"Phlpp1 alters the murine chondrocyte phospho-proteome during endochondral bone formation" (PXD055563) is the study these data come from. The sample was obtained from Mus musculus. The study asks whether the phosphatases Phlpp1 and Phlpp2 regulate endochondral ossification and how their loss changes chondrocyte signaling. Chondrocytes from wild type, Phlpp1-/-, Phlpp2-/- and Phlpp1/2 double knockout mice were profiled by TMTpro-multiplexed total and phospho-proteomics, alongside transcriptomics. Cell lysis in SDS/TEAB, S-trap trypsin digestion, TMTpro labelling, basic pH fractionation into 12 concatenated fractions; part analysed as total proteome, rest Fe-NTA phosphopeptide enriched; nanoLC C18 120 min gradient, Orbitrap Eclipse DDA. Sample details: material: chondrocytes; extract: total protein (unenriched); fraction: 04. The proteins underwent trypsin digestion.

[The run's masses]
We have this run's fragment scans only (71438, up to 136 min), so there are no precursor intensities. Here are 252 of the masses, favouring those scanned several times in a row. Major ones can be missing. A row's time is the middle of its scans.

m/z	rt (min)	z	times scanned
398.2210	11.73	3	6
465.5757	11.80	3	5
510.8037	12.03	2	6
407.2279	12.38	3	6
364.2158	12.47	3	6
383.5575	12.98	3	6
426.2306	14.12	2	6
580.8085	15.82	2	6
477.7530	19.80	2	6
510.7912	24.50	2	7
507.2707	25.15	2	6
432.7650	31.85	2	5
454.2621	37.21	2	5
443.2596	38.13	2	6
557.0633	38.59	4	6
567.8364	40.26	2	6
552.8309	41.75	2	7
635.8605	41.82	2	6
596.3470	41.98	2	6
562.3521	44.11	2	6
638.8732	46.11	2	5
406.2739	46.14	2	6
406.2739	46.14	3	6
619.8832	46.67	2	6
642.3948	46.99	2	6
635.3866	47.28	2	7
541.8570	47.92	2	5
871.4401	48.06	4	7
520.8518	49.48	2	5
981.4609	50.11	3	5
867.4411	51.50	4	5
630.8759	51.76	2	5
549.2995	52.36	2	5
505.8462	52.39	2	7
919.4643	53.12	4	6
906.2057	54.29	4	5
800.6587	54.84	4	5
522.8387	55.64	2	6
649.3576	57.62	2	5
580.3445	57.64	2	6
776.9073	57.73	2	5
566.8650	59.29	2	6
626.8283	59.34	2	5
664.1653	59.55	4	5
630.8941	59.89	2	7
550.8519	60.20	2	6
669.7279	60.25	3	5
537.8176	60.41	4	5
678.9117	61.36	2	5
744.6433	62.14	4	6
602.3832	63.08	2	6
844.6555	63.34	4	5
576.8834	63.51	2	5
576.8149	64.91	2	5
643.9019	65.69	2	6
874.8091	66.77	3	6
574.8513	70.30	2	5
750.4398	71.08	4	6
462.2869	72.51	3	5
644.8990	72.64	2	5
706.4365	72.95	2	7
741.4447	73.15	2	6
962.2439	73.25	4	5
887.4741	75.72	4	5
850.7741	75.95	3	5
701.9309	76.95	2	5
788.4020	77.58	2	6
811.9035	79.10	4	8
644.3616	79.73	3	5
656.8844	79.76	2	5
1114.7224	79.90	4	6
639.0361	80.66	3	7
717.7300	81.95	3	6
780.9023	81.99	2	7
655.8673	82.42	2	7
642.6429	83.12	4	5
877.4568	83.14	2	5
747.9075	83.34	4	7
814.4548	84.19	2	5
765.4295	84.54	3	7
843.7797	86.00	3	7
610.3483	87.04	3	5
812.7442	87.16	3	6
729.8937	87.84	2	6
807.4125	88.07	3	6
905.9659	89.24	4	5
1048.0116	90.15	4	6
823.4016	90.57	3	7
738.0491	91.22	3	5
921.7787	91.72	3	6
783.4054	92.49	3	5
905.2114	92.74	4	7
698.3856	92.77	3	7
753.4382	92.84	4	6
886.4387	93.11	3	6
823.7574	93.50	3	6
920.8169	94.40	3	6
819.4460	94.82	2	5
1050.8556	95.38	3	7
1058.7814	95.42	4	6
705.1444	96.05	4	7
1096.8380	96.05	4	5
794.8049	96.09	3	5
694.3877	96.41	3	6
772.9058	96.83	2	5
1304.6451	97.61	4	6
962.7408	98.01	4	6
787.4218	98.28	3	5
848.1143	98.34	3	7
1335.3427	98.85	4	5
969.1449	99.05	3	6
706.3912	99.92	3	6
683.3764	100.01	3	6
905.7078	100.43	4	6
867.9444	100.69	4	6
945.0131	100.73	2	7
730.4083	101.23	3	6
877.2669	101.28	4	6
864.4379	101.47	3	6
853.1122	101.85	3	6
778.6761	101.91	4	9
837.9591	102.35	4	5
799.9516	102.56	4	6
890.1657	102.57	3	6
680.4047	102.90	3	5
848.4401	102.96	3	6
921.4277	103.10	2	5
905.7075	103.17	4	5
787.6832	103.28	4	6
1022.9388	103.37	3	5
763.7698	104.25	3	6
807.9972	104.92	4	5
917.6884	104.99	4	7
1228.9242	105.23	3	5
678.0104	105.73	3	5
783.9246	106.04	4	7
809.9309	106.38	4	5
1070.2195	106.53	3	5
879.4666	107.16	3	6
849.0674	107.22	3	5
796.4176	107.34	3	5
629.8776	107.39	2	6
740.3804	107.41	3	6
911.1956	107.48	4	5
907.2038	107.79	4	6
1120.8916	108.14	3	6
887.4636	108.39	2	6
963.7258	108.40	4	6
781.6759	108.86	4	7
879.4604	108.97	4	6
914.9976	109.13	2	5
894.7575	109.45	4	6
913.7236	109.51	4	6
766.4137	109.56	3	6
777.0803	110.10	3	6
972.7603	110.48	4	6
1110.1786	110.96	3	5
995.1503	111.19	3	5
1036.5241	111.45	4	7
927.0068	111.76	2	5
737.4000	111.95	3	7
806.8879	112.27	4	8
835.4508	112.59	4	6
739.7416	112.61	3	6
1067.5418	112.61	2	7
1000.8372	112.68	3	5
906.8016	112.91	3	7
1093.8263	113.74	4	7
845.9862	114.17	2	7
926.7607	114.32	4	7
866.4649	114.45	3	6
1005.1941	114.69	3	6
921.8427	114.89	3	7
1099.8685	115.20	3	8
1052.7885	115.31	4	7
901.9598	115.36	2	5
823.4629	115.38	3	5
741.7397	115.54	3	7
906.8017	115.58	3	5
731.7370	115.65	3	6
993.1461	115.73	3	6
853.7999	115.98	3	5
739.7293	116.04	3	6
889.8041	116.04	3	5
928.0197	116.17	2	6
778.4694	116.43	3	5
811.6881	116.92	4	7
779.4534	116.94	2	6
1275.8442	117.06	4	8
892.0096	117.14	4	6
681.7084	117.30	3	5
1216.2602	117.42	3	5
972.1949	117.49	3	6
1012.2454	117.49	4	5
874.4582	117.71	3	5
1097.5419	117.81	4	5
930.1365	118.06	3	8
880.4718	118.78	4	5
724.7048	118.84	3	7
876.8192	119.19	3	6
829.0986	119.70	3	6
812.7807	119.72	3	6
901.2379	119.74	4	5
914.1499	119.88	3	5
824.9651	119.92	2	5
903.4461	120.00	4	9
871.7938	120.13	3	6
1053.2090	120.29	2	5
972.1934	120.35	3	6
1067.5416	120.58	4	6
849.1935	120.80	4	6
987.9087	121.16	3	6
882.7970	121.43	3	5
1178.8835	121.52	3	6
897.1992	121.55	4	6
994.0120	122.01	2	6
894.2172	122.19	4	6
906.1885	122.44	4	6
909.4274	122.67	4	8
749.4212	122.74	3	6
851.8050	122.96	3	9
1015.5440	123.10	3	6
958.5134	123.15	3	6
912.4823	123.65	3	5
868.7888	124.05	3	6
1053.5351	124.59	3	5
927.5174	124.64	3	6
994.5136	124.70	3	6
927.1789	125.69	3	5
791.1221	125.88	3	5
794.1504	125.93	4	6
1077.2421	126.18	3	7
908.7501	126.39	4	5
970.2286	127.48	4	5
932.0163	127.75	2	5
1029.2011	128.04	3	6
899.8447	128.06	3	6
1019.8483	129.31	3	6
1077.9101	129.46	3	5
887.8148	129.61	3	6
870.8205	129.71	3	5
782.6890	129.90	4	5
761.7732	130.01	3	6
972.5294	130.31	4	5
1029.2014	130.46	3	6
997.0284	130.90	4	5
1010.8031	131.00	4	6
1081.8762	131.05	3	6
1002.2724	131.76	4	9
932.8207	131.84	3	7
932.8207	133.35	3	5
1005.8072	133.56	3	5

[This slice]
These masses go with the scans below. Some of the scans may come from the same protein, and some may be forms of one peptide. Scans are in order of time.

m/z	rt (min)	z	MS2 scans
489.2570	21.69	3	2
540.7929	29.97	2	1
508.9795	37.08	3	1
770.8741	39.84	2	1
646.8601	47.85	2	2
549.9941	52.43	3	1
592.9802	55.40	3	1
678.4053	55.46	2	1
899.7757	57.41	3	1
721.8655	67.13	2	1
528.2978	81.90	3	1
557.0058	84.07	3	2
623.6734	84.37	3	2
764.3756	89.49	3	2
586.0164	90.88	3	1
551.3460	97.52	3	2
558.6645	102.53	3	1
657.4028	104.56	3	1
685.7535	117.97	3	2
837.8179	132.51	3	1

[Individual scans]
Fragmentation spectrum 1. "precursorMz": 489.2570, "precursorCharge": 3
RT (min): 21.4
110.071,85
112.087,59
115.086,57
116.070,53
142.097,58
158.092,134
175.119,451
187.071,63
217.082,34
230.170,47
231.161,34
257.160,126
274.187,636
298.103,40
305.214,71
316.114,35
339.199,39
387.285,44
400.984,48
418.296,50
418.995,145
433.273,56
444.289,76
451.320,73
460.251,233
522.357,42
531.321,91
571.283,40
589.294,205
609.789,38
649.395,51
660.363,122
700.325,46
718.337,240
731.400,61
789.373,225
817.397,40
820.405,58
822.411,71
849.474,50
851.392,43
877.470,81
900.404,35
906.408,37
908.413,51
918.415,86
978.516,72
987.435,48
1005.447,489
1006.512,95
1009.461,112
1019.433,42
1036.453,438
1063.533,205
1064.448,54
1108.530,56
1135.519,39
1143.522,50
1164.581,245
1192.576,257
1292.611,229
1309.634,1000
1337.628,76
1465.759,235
Rank 1: [+304.2071]-RSEAEEGEVR
Probability: 0.99
Labelled peaks:
112.087: immonium R-NH3
158.092: y1-NH3
175.119: y1
187.071: internal EG
217.082: internal SE
231.161: b1++
257.160: y2-NH3
274.187: y2
298.103: internal EEG-H2O
305.214: cleaved tag
316.114: internal EEG
339.199: b3++
460.251: y4
531.321: b2-NH3
571.283: y5-H2O
589.294: y5
649.395: a3
660.363: b3-NH3
700.325: y6-H2O
718.337: y6
731.400: b4-NH3
789.373: y7
849.474: a5
877.470: b5
900.404: y8-H2O
918.415: y8
978.516: a6
987.435: y9-H2O
1005.447: y9
1006.512: b6
1063.533: b7
1164.581: a8
1192.576: b8
1465.759: parent

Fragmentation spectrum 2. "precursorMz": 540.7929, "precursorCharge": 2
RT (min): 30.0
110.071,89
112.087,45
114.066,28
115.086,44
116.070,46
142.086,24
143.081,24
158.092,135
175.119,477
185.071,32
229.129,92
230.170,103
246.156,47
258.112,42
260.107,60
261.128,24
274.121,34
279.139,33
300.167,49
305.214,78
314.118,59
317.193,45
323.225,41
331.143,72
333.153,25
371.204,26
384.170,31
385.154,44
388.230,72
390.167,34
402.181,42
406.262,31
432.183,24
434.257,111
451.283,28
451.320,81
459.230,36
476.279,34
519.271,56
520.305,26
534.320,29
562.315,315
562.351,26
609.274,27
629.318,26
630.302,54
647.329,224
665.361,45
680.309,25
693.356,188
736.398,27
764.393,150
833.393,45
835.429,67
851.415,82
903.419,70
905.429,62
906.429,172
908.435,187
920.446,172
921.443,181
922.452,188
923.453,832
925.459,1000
Rank 1: [+304.2071]-EQMAAAR
Probability: 0.99
Labelled peaks:
112.087: immonium R-NH3
158.092: y1-NH3
175.119: y1
229.129: y2-NH3
246.156: y2
274.121: internal MAA
300.167: y3-NH3
305.214: cleaved tag
317.193: y3
331.143: internal QMA
371.204: y4-NH3
388.230: y4
402.181: internal QMAA
406.262: a1
434.257: b1
519.271: y5
534.320: a2
562.315: b2
630.302: y6-NH3
647.329: y6
665.361: a3
693.356: b3
736.398: a4
764.393: b4
835.429: b5

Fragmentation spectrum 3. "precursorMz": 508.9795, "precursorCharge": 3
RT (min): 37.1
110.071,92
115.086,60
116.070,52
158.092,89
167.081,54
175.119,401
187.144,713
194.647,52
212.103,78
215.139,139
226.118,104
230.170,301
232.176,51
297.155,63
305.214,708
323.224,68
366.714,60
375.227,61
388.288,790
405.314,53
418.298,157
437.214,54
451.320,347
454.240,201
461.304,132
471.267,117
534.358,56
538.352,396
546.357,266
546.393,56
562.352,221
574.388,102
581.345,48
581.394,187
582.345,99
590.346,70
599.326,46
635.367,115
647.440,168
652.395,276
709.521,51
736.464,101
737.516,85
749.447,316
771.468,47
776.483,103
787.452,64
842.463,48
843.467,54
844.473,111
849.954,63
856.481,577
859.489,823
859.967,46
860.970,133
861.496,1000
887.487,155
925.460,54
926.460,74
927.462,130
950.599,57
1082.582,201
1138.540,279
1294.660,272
Rank 1: TLK[+304.2071]EPNSK[+304.2071]
Probability: 0.99
Labelled peaks:
187.144: a2
215.139: b2
305.214: cleaved tag
366.714: y4-NH3++
375.227: y4++
451.320: y1
538.352: y2
635.367: y3-NH3
647.440: b3
652.395: y3
749.447: y4
776.483: b4

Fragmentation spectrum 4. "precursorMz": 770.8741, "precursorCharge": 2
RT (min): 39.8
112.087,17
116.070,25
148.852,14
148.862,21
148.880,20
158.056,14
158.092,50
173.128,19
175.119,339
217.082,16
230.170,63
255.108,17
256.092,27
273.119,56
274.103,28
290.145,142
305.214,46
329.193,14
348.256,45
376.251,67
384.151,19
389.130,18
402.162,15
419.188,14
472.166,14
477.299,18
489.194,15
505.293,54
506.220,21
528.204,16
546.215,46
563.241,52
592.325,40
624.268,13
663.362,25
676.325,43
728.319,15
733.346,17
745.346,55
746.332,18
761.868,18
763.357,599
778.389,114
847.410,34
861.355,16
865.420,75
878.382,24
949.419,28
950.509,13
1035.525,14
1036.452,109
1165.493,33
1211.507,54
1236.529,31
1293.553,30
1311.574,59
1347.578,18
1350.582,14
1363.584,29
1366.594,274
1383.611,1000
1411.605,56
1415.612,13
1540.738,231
Rank 1: [+304.2071]-AESADSLGSEDR
Probability: 0.99
Labelled peaks:
112.087: immonium R-NH3
158.092: y1-NH3
175.119: y1
217.082: internal ES
256.092: internal SAD-H2O
273.119: y2-NH3
274.103: internal SAD
290.145: y2
305.214: cleaved tag
348.256: a1
376.251: b1
389.130: internal GSED
402.162: y3-NH3
419.188: y3
477.299: a2
489.194: y4-NH3
505.293: b2
506.220: y4
546.215: y5-NH3
563.241: y5
592.325: b3
663.362: b4
676.325: y6
745.346: y7-H2O
746.332: y7-NH3
761.868: parent-H2O++
763.357: y7
778.389: b5
847.410: b6-H2O
861.355: y8-NH3
865.420: b6
878.382: y8
949.419: y9
1035.525: b8
1036.452: y10
1165.493: y11
1540.738: parent

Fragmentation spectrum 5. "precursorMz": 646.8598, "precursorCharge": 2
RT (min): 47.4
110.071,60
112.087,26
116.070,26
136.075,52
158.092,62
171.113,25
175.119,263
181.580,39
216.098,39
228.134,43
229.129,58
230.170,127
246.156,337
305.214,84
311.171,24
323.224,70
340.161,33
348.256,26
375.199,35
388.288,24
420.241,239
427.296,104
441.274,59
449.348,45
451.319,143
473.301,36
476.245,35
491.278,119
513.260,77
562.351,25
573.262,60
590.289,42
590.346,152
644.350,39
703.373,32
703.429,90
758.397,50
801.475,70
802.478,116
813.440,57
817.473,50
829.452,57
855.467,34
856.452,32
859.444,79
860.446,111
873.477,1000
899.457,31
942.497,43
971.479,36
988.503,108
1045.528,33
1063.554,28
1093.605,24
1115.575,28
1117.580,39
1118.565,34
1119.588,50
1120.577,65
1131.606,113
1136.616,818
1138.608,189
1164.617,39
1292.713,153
Rank 1: [+304.2071]-DGLLNTAER
Probability: 0.90
Other candidates: [+304.2071]-DGLLNTEAR, probability 0.05
These differ by one swap of neighbours.
Labelled peaks (top candidate):
112.087: immonium R-NH3
158.092: y1-NH3
175.119: y1
305.214: cleaved tag
375.199: y3
420.241: b1
476.245: y4
562.351: a3
573.262: y5-NH3
590.289: y5
590.346: b3
703.373: y6
703.429: b4
817.473: b5
855.467: y8-H2O
856.452: y8-NH3
873.477: y8
1292.713: parent

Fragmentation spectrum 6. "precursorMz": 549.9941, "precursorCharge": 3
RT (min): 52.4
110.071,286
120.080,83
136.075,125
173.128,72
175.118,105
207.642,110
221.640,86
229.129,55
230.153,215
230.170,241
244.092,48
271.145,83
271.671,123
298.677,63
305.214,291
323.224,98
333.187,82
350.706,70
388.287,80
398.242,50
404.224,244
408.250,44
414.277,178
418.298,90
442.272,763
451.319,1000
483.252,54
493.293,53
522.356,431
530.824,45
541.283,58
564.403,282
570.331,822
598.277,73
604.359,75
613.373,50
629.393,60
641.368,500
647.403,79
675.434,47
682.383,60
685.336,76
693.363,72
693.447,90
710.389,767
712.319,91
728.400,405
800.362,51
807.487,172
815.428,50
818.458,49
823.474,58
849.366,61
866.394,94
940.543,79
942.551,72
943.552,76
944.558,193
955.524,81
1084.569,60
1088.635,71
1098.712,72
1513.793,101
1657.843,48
Rank 1: [+304.2071]-HQASINELK[+304.2071]
Probability: 0.99
Labelled peaks:
110.071: immonium H
221.640: b1++
244.092: internal NE
305.214: cleaved tag
414.277: a1
442.272: b1
451.319: y1
530.824: y7-H2O++
564.403: y2
570.331: b2
613.373: a3
641.368: b3
675.434: y3-H2O
693.447: y3
710.389: b4-H2O
728.400: b4
807.487: y4
823.474: b5-H2O
955.524: b6
1084.569: b7

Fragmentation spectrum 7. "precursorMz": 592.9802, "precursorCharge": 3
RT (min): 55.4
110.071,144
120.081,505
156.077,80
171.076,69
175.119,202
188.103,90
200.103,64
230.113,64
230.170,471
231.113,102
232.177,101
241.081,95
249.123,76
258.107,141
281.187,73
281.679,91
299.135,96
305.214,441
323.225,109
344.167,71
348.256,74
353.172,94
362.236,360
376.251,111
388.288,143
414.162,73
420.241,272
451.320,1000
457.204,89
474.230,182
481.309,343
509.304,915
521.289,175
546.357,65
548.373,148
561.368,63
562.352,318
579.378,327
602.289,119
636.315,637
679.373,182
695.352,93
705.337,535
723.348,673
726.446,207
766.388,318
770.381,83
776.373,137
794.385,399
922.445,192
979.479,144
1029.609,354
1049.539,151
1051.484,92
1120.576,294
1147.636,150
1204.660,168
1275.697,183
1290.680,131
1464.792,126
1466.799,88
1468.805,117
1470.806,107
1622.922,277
Rank 1: [+304.2071]-DTDSAQEFQK[+304.2071]
Probability: 0.99
Labelled peaks:
120.081: immonium F
200.103: internal AQ
230.113: internal QE-CO
258.107: internal QE
281.679: y2-NH3++
305.214: cleaved tag
420.241: b1
451.320: y1
521.289: b2
561.368: y2-H2O
562.352: y2-NH3
579.378: y2
636.315: b3
695.352: a4
705.337: b4-H2O
723.348: b4
726.446: y3
766.388: a5
776.373: b5-H2O
794.385: b5
922.445: b6
1051.484: b7

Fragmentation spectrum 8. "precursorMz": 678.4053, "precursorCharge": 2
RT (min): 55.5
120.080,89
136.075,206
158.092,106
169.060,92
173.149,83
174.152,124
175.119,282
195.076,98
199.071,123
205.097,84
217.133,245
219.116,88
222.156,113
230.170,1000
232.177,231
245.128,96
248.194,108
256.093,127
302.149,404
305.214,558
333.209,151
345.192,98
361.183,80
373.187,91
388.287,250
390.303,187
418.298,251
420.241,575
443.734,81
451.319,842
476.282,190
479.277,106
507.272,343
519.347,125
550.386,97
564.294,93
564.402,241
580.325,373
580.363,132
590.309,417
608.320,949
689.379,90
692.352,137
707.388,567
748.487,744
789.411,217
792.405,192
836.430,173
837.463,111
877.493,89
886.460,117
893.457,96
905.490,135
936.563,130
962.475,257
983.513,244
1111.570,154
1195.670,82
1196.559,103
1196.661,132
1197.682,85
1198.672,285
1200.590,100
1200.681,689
Rank 1: [+304.2071]-DSTPSLK[+304.2071]
Probability: 0.50
Labelled peaks:
305.214: cleaved tag
420.241: b1
451.319: y1
479.277: a2
507.272: b2
564.402: y2
580.325: a3
590.309: b3-H2O
608.320: b3
748.487: y4
792.405: b5
877.493: a6
905.490: b6
936.563: y6

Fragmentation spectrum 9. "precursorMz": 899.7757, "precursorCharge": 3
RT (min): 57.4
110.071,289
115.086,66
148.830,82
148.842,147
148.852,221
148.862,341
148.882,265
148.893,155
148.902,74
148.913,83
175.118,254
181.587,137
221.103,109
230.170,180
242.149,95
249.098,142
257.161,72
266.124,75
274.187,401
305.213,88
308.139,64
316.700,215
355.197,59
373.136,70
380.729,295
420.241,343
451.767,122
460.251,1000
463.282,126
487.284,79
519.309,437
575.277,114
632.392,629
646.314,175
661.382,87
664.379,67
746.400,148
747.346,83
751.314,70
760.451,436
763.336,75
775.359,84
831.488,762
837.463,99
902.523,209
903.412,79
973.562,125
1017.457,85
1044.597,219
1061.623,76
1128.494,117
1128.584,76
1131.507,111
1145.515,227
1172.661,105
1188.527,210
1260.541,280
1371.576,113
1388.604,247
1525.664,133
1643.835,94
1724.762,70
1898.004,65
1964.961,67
Rank 1: [+304.2071]-DVLQAAAAQHQDQNQEAN[+0.9840]GEVR
Probability: 0.99
Labelled peaks:
110.071: immonium H
175.118: y1
242.149: internal LQ
257.161: y2-NH3
266.124: internal QH
274.187: y2
305.213: cleaved tag
373.136: internal EAN[+0.9840]G
420.241: b1
460.251: y4
519.309: b2
575.277: y5
632.392: b3
646.314: y6
760.451: b4
763.336: y13++
775.359: y7
831.488: b5
902.523: b6
903.412: y8
973.562: b7
1017.457: y9
1044.597: b8
1128.494: y10-NH3
1145.515: y10
1172.661: b9
1260.541: y11
1371.576: y12-NH3
1388.604: y12
1525.664: y13
1724.762: y15

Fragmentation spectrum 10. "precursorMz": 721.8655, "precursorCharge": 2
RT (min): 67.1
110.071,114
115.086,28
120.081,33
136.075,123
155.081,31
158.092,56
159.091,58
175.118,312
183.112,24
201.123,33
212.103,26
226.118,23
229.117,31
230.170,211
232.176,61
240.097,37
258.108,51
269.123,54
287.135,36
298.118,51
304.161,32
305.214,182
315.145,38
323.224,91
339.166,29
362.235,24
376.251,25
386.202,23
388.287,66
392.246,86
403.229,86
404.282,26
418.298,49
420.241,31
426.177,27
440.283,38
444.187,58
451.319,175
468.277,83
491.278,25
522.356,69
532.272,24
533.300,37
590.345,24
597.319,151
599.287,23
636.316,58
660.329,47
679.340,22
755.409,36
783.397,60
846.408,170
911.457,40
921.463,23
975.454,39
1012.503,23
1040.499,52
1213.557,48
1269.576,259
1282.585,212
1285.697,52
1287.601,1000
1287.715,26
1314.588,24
Rank 1: [+304.2071]-YEWQEVER
Probability: 0.99
Labelled peaks:
136.075: immonium Y
158.092: y1-NH3
159.091: immonium W
175.118: y1
287.135: y2-NH3
304.161: y2
305.214: cleaved tag
386.202: y3-NH3
403.229: y3
426.177: internal EWQ-H2O
440.283: a1
444.187: internal EWQ
468.277: b1
532.272: y4
597.319: b2
660.329: y5
755.409: a3
783.397: b3
846.408: y6
911.457: b4
975.454: y7
1012.503: a5
1040.499: b5

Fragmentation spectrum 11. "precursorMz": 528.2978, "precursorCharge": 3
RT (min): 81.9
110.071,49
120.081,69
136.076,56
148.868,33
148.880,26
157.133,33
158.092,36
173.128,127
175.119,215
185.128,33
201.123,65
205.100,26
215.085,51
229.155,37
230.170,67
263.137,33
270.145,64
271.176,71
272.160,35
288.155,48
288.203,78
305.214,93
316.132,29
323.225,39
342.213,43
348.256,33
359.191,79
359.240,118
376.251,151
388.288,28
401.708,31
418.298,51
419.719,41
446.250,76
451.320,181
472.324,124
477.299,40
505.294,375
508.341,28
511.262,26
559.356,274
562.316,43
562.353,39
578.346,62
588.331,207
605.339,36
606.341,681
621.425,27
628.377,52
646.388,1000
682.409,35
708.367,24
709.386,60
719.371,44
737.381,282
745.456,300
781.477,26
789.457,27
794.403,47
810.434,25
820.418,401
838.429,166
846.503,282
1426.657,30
Rank 1: [+304.2071]-AETMTVSSLAIR
Probability: 0.99
Labelled peaks:
157.133: internal LA-CO
158.092: y1-NH3
173.128: internal TV-CO
175.119: y1
185.128: internal LA
201.123: internal TV
270.145: internal TVS-H2O
271.176: y2-NH3
272.160: internal SLA
288.155: internal TVS
288.203: y2
305.214: cleaved tag
342.213: y3-NH3
348.256: a1
359.191: internal SSLA
359.240: y3
376.251: b1
472.324: y4
477.299: a2
505.294: b2
559.356: y5
578.346: a3
588.331: b3-H2O
606.341: b3
628.377: y6-H2O
646.388: y6
709.386: a4
719.371: b4-H2O
737.381: b4
745.456: y7
810.434: a5
820.418: b5-H2O
838.429: b5
846.503: y8

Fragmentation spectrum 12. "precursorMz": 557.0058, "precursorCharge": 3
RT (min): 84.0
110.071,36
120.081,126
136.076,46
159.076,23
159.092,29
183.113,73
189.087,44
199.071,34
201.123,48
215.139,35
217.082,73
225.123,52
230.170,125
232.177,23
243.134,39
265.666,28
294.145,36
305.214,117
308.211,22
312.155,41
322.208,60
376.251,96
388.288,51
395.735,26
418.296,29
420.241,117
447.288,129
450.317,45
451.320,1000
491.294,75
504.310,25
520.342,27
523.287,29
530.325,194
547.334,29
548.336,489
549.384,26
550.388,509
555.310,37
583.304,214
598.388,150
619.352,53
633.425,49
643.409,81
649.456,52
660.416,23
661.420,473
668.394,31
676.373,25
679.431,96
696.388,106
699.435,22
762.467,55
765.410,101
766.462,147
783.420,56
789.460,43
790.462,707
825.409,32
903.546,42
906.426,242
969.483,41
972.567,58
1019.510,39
Rank 1: [+304.2071]-AATLELSEVK[+304.2071]
Probability: 0.99
Labelled peaks:
183.113: internal LS-H2O
189.087: internal SE-CO
199.071: internal SE-H2O
201.123: internal LS
215.139: internal TL
217.082: internal SE
225.123: internal LE-H2O
243.134: internal LE
305.214: cleaved tag
376.251: b1
447.288: b2
451.320: y1
520.342: a3
530.325: b3-H2O
548.336: b3
550.388: y2
633.425: a4
643.409: b4-H2O
661.420: b4
679.431: y3
762.467: a5
766.462: y4
790.462: b5
903.546: b6
972.567: b7-H2O
Probably co-isolated: [+304.2071]-DYLSADTFK[+304.2071] [z=3] - b2 583.304, y2 598.388, b3 696.388, y3 699.435, b4 783.420, b6 969.483

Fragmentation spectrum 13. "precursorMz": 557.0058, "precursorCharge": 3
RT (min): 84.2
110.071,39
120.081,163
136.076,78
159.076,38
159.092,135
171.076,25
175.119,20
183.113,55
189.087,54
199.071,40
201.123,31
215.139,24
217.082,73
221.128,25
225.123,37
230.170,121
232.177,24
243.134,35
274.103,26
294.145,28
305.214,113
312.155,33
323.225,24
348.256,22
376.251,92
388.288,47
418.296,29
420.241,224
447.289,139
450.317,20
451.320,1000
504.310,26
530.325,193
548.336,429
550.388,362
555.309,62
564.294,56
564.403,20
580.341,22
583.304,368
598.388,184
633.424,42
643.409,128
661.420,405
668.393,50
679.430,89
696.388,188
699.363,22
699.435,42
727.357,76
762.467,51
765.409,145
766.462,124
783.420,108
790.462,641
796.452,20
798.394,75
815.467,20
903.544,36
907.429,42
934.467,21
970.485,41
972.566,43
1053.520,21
The same precursor as scan 12 and at about the same time. Recurring here: that scan's b3, b4, b5, b6, y1, y2, y3 and y4.
Rank 1: [+304.2071]-AATLELSEVK[+304.2071]
Probability: 0.99
Labelled peaks:
183.113: internal LS-H2O
189.087: internal SE-CO
199.071: internal SE-H2O
201.123: internal LS
215.139: internal TL
217.082: internal SE
225.123: internal LE-H2O
243.134: internal LE
305.214: cleaved tag
348.256: a1
376.251: b1
447.289: b2
451.320: y1
530.325: b3-H2O
548.336: b3
550.388: y2
633.424: a4
643.409: b4-H2O
661.420: b4
679.430: y3
762.467: a5
766.462: y4
790.462: b5
903.544: b6
972.566: b7-H2O

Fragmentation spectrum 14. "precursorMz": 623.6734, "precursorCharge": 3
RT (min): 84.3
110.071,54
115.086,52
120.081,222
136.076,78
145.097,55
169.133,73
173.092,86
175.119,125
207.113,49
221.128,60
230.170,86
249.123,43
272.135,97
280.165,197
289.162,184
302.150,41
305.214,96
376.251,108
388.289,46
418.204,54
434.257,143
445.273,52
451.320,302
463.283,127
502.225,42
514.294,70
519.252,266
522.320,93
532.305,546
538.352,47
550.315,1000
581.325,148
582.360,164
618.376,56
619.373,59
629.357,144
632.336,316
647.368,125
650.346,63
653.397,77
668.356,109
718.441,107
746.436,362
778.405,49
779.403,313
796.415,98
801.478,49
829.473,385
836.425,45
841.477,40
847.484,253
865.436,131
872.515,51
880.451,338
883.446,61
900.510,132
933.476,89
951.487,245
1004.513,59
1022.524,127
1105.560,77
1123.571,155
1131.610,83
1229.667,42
Rank 1: [+304.2071]-ASSPVTAATFITENR
Probability: 0.99
Labelled peaks:
120.081: immonium F
145.097: internal TA-CO
173.092: internal TA
175.119: y1
221.128: internal TF-CO
249.123: internal TF
272.135: y2-NH3
289.162: y2
305.214: cleaved tag
376.251: b1
418.204: y3
445.273: b2-H2O
463.283: b2
502.225: y4-NH3
519.252: y4
522.320: a3
532.305: b3-H2O
550.315: b3
619.373: a4
629.357: b4-H2O
632.336: y5
647.368: b4
718.441: a5
746.436: b5
779.403: y6
829.473: b6-H2O
847.484: b6
880.451: y7
900.510: b7-H2O
933.476: y8-H2O
951.487: y8
1004.513: y9-H2O
1022.524: y9
1105.560: y10-H2O
1123.571: y10
Probably co-isolated: [+304.2071]-EFSQSFDAAMK[+304.2071] [z=3] - y1 451.320, b2 581.325, y2 582.360, y3 653.397, b3 668.356, b4 796.415, b5 883.446

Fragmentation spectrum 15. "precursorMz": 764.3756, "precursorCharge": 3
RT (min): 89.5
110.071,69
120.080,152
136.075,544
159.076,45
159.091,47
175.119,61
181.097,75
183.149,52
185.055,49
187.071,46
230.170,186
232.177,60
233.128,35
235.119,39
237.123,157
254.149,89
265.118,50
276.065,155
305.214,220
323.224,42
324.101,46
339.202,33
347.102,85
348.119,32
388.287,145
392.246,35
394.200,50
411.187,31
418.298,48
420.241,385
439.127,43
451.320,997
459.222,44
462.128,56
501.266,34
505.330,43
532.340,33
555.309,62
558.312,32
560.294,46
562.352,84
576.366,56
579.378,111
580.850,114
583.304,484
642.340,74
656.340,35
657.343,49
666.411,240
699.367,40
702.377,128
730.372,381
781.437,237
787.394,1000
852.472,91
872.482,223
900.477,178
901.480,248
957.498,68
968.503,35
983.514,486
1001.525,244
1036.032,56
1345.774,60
Rank 1: [+304.2071]-DYFGLTYC[+57.0215]DADSQK[+304.2071]
Probability: 0.99
Labelled peaks:
120.080: immonium F
136.075: immonium Y
159.076: internal DA-CO
187.071: internal DA
237.123: internal TY-CO
265.118: internal TY
276.065: internal C[+57.0215]D
305.214: cleaved tag
324.101: internal YC[+57.0215]
347.102: internal C[+57.0215]DA
392.246: a1
420.241: b1
439.127: internal YC[+57.0215]D
451.320: y1
462.128: internal C[+57.0215]DAD
555.309: a2
562.352: y2-NH3
579.378: y2
583.304: b2
666.411: y3
702.377: a3
730.372: b3
781.437: y4
787.394: b4
852.472: y5
872.482: a5
900.477: b5
983.514: b6-H2O
1001.525: b6

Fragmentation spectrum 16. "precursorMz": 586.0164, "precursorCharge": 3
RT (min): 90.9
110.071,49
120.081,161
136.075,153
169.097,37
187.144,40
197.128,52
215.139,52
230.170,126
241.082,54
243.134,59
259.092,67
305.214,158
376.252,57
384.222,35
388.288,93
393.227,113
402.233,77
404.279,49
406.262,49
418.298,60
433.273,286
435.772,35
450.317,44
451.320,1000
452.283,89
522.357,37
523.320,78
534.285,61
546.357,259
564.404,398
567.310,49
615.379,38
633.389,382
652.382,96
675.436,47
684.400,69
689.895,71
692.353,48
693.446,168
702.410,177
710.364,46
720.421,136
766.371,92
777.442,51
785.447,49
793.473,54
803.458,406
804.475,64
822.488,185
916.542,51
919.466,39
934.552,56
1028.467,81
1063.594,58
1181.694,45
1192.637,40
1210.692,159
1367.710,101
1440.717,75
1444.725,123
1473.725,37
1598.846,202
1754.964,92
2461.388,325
Rank 1: [+304.2071]-QLSSTIEELK[+304.2071]
Probability: 0.99
Labelled peaks:
187.144: internal TI-CO
197.128: internal TI-H2O
215.139: internal TI
241.082: internal EE-H2O
243.134: internal IE
259.092: internal EE
305.214: cleaved tag
433.273: b1
451.320: y1
546.357: b2
564.404: y2
615.379: b3-H2O
633.389: b3
675.436: y3-H2O
693.446: y3
702.410: b4-H2O
720.421: b4
803.458: b5-H2O
804.475: y4-H2O
822.488: y4
916.542: b6-H2O
934.552: b6
1063.594: b7
1192.637: b8
1210.692: y8

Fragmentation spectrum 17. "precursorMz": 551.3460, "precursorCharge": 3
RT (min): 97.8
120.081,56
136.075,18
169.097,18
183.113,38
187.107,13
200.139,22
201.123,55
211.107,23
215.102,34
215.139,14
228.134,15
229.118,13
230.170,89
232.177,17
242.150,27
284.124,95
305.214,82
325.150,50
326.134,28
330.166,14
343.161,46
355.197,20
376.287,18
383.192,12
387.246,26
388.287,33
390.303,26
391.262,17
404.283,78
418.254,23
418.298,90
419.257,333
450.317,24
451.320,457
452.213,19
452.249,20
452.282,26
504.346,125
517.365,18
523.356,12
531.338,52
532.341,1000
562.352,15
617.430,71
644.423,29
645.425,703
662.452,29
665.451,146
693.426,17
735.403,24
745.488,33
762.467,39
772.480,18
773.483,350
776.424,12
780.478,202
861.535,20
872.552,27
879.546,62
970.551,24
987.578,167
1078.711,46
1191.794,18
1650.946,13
Rank 1: [+304.2071]-NLLQVDLTK[+304.2071]
Probability: 0.99
Labelled peaks:
187.107: internal VD-CO
200.139: internal QV-CO
201.123: internal DL-CO
215.102: internal VD
215.139: internal LT
228.134: internal QV
229.118: internal DL
242.150: internal LQ
305.214: cleaved tag
330.166: internal DLT
343.161: internal QVD
391.262: a1
419.257: b1
451.320: y1
504.346: a2
532.341: b2
617.430: a3
645.425: b3
665.451: y3
745.488: a4
762.467: y4-H2O
773.483: b4
780.478: y4
861.535: y5-H2O
872.552: b5
879.546: y5
970.551: b6-NH3
987.578: b6

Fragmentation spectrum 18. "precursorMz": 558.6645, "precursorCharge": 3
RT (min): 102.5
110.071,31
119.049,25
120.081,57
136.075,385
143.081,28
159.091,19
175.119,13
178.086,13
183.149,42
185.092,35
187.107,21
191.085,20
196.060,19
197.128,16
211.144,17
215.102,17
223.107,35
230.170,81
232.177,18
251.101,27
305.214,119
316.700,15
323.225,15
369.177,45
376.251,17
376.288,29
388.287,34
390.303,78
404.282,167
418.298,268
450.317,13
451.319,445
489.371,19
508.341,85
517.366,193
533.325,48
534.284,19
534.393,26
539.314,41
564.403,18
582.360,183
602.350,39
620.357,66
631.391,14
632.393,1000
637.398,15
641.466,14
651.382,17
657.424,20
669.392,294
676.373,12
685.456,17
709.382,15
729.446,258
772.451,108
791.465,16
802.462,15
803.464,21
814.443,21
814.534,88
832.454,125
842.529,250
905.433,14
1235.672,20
Rank 1: [+304.2071]-LVDPLYSMK[+304.2071]
Probability: 0.99
Labelled peaks:
136.075: immonium Y
183.149: internal PL-CO
187.107: internal VD-CO
211.144: internal PL
215.102: internal VD
223.107: internal YS-CO
251.101: internal YS
305.214: cleaved tag
390.303: a1
418.298: b1
451.319: y1
489.371: a2
517.366: b2
582.360: y2
632.393: b3
651.382: y3-H2O
669.392: y3
729.446: b4
814.443: y4-H2O
814.534: a5
832.454: y4
842.529: b5

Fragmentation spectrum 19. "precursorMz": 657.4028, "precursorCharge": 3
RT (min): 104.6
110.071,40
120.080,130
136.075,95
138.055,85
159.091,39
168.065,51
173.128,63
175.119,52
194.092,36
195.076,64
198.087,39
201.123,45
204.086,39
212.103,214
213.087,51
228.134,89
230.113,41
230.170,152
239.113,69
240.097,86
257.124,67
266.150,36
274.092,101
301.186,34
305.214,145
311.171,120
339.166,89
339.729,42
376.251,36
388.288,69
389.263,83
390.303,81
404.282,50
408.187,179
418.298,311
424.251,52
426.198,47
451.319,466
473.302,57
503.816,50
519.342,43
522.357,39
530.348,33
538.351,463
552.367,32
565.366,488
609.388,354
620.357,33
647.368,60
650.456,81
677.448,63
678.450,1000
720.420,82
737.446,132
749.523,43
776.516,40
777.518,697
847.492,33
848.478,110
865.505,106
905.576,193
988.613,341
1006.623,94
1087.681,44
Rank 1: [+304.2071]-LFLVQTVQQASK[+304.2071]
Probability: 0.99
Labelled peaks:
120.080: immonium F
173.128: internal TV-CO
201.123: internal TV
212.103: internal QT-H2O
228.134: internal VQ
230.113: internal QT
257.124: internal QQ
305.214: cleaved tag
390.303: a1
418.298: b1
424.251: y5-H2O++
451.319: y1
538.351: y2
565.366: b2
609.388: y3
650.456: a3
678.450: b3
720.420: y4-NH3
737.446: y4
749.523: a4
777.518: b4
847.492: y5-H2O
848.478: y5-NH3
865.505: y5
905.576: b5
988.613: b6-H2O
1006.623: b6
1087.681: b7-H2O

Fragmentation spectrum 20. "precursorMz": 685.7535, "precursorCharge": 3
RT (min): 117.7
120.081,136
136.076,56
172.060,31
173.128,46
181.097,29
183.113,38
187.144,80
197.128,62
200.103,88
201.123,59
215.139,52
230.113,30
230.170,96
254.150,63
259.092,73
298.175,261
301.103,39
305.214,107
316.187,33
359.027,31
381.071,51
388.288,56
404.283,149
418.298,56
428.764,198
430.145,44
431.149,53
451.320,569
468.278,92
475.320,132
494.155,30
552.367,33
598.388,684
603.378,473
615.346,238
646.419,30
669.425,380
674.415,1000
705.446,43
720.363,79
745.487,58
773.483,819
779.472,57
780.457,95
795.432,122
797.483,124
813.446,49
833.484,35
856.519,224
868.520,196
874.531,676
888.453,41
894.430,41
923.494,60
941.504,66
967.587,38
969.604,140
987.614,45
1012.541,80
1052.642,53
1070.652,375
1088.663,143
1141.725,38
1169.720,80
Rank 1: [+304.2071]-VAQAVTLTVAQAFK[+304.2071]
Probability: 0.99
Labelled peaks:
120.081: immonium F
173.128: internal VT-CO
183.113: internal VT-H2O
187.144: internal TL-CO
197.128: internal TL-H2O
200.103: internal AQ
201.123: internal VT
215.139: internal TL
298.175: internal TLT-H2O
305.214: cleaved tag
316.187: internal TLT
404.283: b1
451.320: y1
475.320: b2
598.388: y2
603.378: b3
646.419: a4
669.425: y3
674.415: b4
745.487: a5
773.483: b5
779.472: y4-H2O
780.457: y4-NH3
797.483: y4
856.519: b6-H2O
868.520: y5
874.531: b6
967.587: y6
969.604: b7-H2O
987.614: b7
1070.652: b8-H2O
1088.663: b8
1169.720: b9-H2O

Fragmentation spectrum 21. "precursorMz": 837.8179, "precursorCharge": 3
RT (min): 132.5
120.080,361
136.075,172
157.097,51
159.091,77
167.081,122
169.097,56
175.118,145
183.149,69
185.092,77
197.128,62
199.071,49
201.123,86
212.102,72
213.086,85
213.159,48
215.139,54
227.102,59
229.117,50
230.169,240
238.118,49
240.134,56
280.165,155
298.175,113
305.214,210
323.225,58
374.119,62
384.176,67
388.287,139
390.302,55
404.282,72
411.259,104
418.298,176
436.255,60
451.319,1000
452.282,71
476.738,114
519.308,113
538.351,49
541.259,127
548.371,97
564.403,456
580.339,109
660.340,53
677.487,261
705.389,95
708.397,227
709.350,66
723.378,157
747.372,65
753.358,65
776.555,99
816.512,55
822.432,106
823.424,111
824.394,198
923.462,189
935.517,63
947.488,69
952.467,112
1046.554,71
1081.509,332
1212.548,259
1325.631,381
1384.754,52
Rank 1: [+304.2071]-FGAQN[+0.9840]EEMLPSILVLLK[+304.2071]
Probability: 0.98
Labelled peaks:
120.080: immonium F
157.097: internal PS-CO
167.081: internal PS-H2O
185.092: internal PS
201.123: internal SI
213.159: internal LV
280.165: internal LPS-H2O
298.175: internal LPS
305.214: cleaved tag
374.119: internal N[+0.9840]EE
411.259: internal LPSI
451.319: y1
452.282: b1
564.403: y2
580.339: b3
677.487: y3
708.397: b4
776.555: y4
823.424: b5
952.467: b6
1081.509: b7
1212.548: b8
1325.631: b9

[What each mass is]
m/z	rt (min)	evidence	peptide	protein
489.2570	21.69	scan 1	[+304.2071]-RSEAEEGEVR	Epb41l1
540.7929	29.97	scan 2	[+304.2071]-EQMAAAR	Golga3
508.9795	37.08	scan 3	TLK[+304.2071]EPNSK[+304.2071]	Epb41l1
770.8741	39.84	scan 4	[+304.2071]-AESADSLGSEDR	Anln
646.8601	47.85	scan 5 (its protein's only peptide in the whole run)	[+304.2071]-DGLLNTAER	Plb1 (rests on one peptide)
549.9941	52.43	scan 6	[+304.2071]-HQASINELK[+304.2071]	Epb41l1
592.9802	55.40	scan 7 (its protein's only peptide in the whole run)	[+304.2071]-DTDSAQEFQK[+304.2071]	Pyroxd1 (rests on one peptide)
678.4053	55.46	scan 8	[+304.2071]-DSTPSLK[+304.2071] (only a guess)	Ldlrap1, if the peptide is right
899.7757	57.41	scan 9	[+304.2071]-DVLQAAAAQHQDQNQEAN[+0.9840]GEVR	Golga3
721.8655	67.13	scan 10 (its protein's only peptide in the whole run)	[+304.2071]-YEWQEVER	Cdkn1b (rests on one peptide)
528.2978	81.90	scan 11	[+304.2071]-AETMTVSSLAIR	Epb41l1
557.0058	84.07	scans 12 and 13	[+304.2071]-AATLELSEVK[+304.2071]	Golga3
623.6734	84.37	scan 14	[+304.2071]-ASSPVTAATFITENR	Anln
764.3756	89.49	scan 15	[+304.2071]-DYFGLTYC[+57.0215]DADSQK[+304.2071]	Epb41l1
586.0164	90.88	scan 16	[+304.2071]-QLSSTIEELK[+304.2071]	Golga2
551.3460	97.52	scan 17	[+304.2071]-NLLQVDLTK[+304.2071]	Prkacb (or a close relative)
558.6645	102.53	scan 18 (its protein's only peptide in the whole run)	[+304.2071]-LVDPLYSMK[+304.2071]	Gnpda2 (rests on one peptide)
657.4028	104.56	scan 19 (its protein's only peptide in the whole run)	[+304.2071]-LFLVQTVQQASK[+304.2071]	Lxn (rests on one peptide)
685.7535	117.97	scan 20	[+304.2071]-VAQAVTLTVAQAFK[+304.2071]	Ldlrap1
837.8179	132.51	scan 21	[+304.2071]-FGAQN[+0.9840]EEMLPSILVLLK[+304.2071]	Copg1

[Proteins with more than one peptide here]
- Scans 1, 3, 6, 11 and 15: 5 peptides of Erythrocyte membrane protein band 4.1 like 1 (Epb41l1, E9PV14). These scans cover residues 136-149, 464-473, 506-514, 516-523 and 1373-1384 of its 1556 residues.
- Scans 2, 9, 12 and 13: 3 peptides of Golgin subfamily A member 3 (Golga3, P55937). These scans cover residues 359-380, 1189-1195 and 1207-1216 of its 1487 residues.
- Scans 4 and 14: 2 peptides of Anillin (Anln, Q8K298). These scans cover residues 291-305 and 651-662 of its 1121 residues.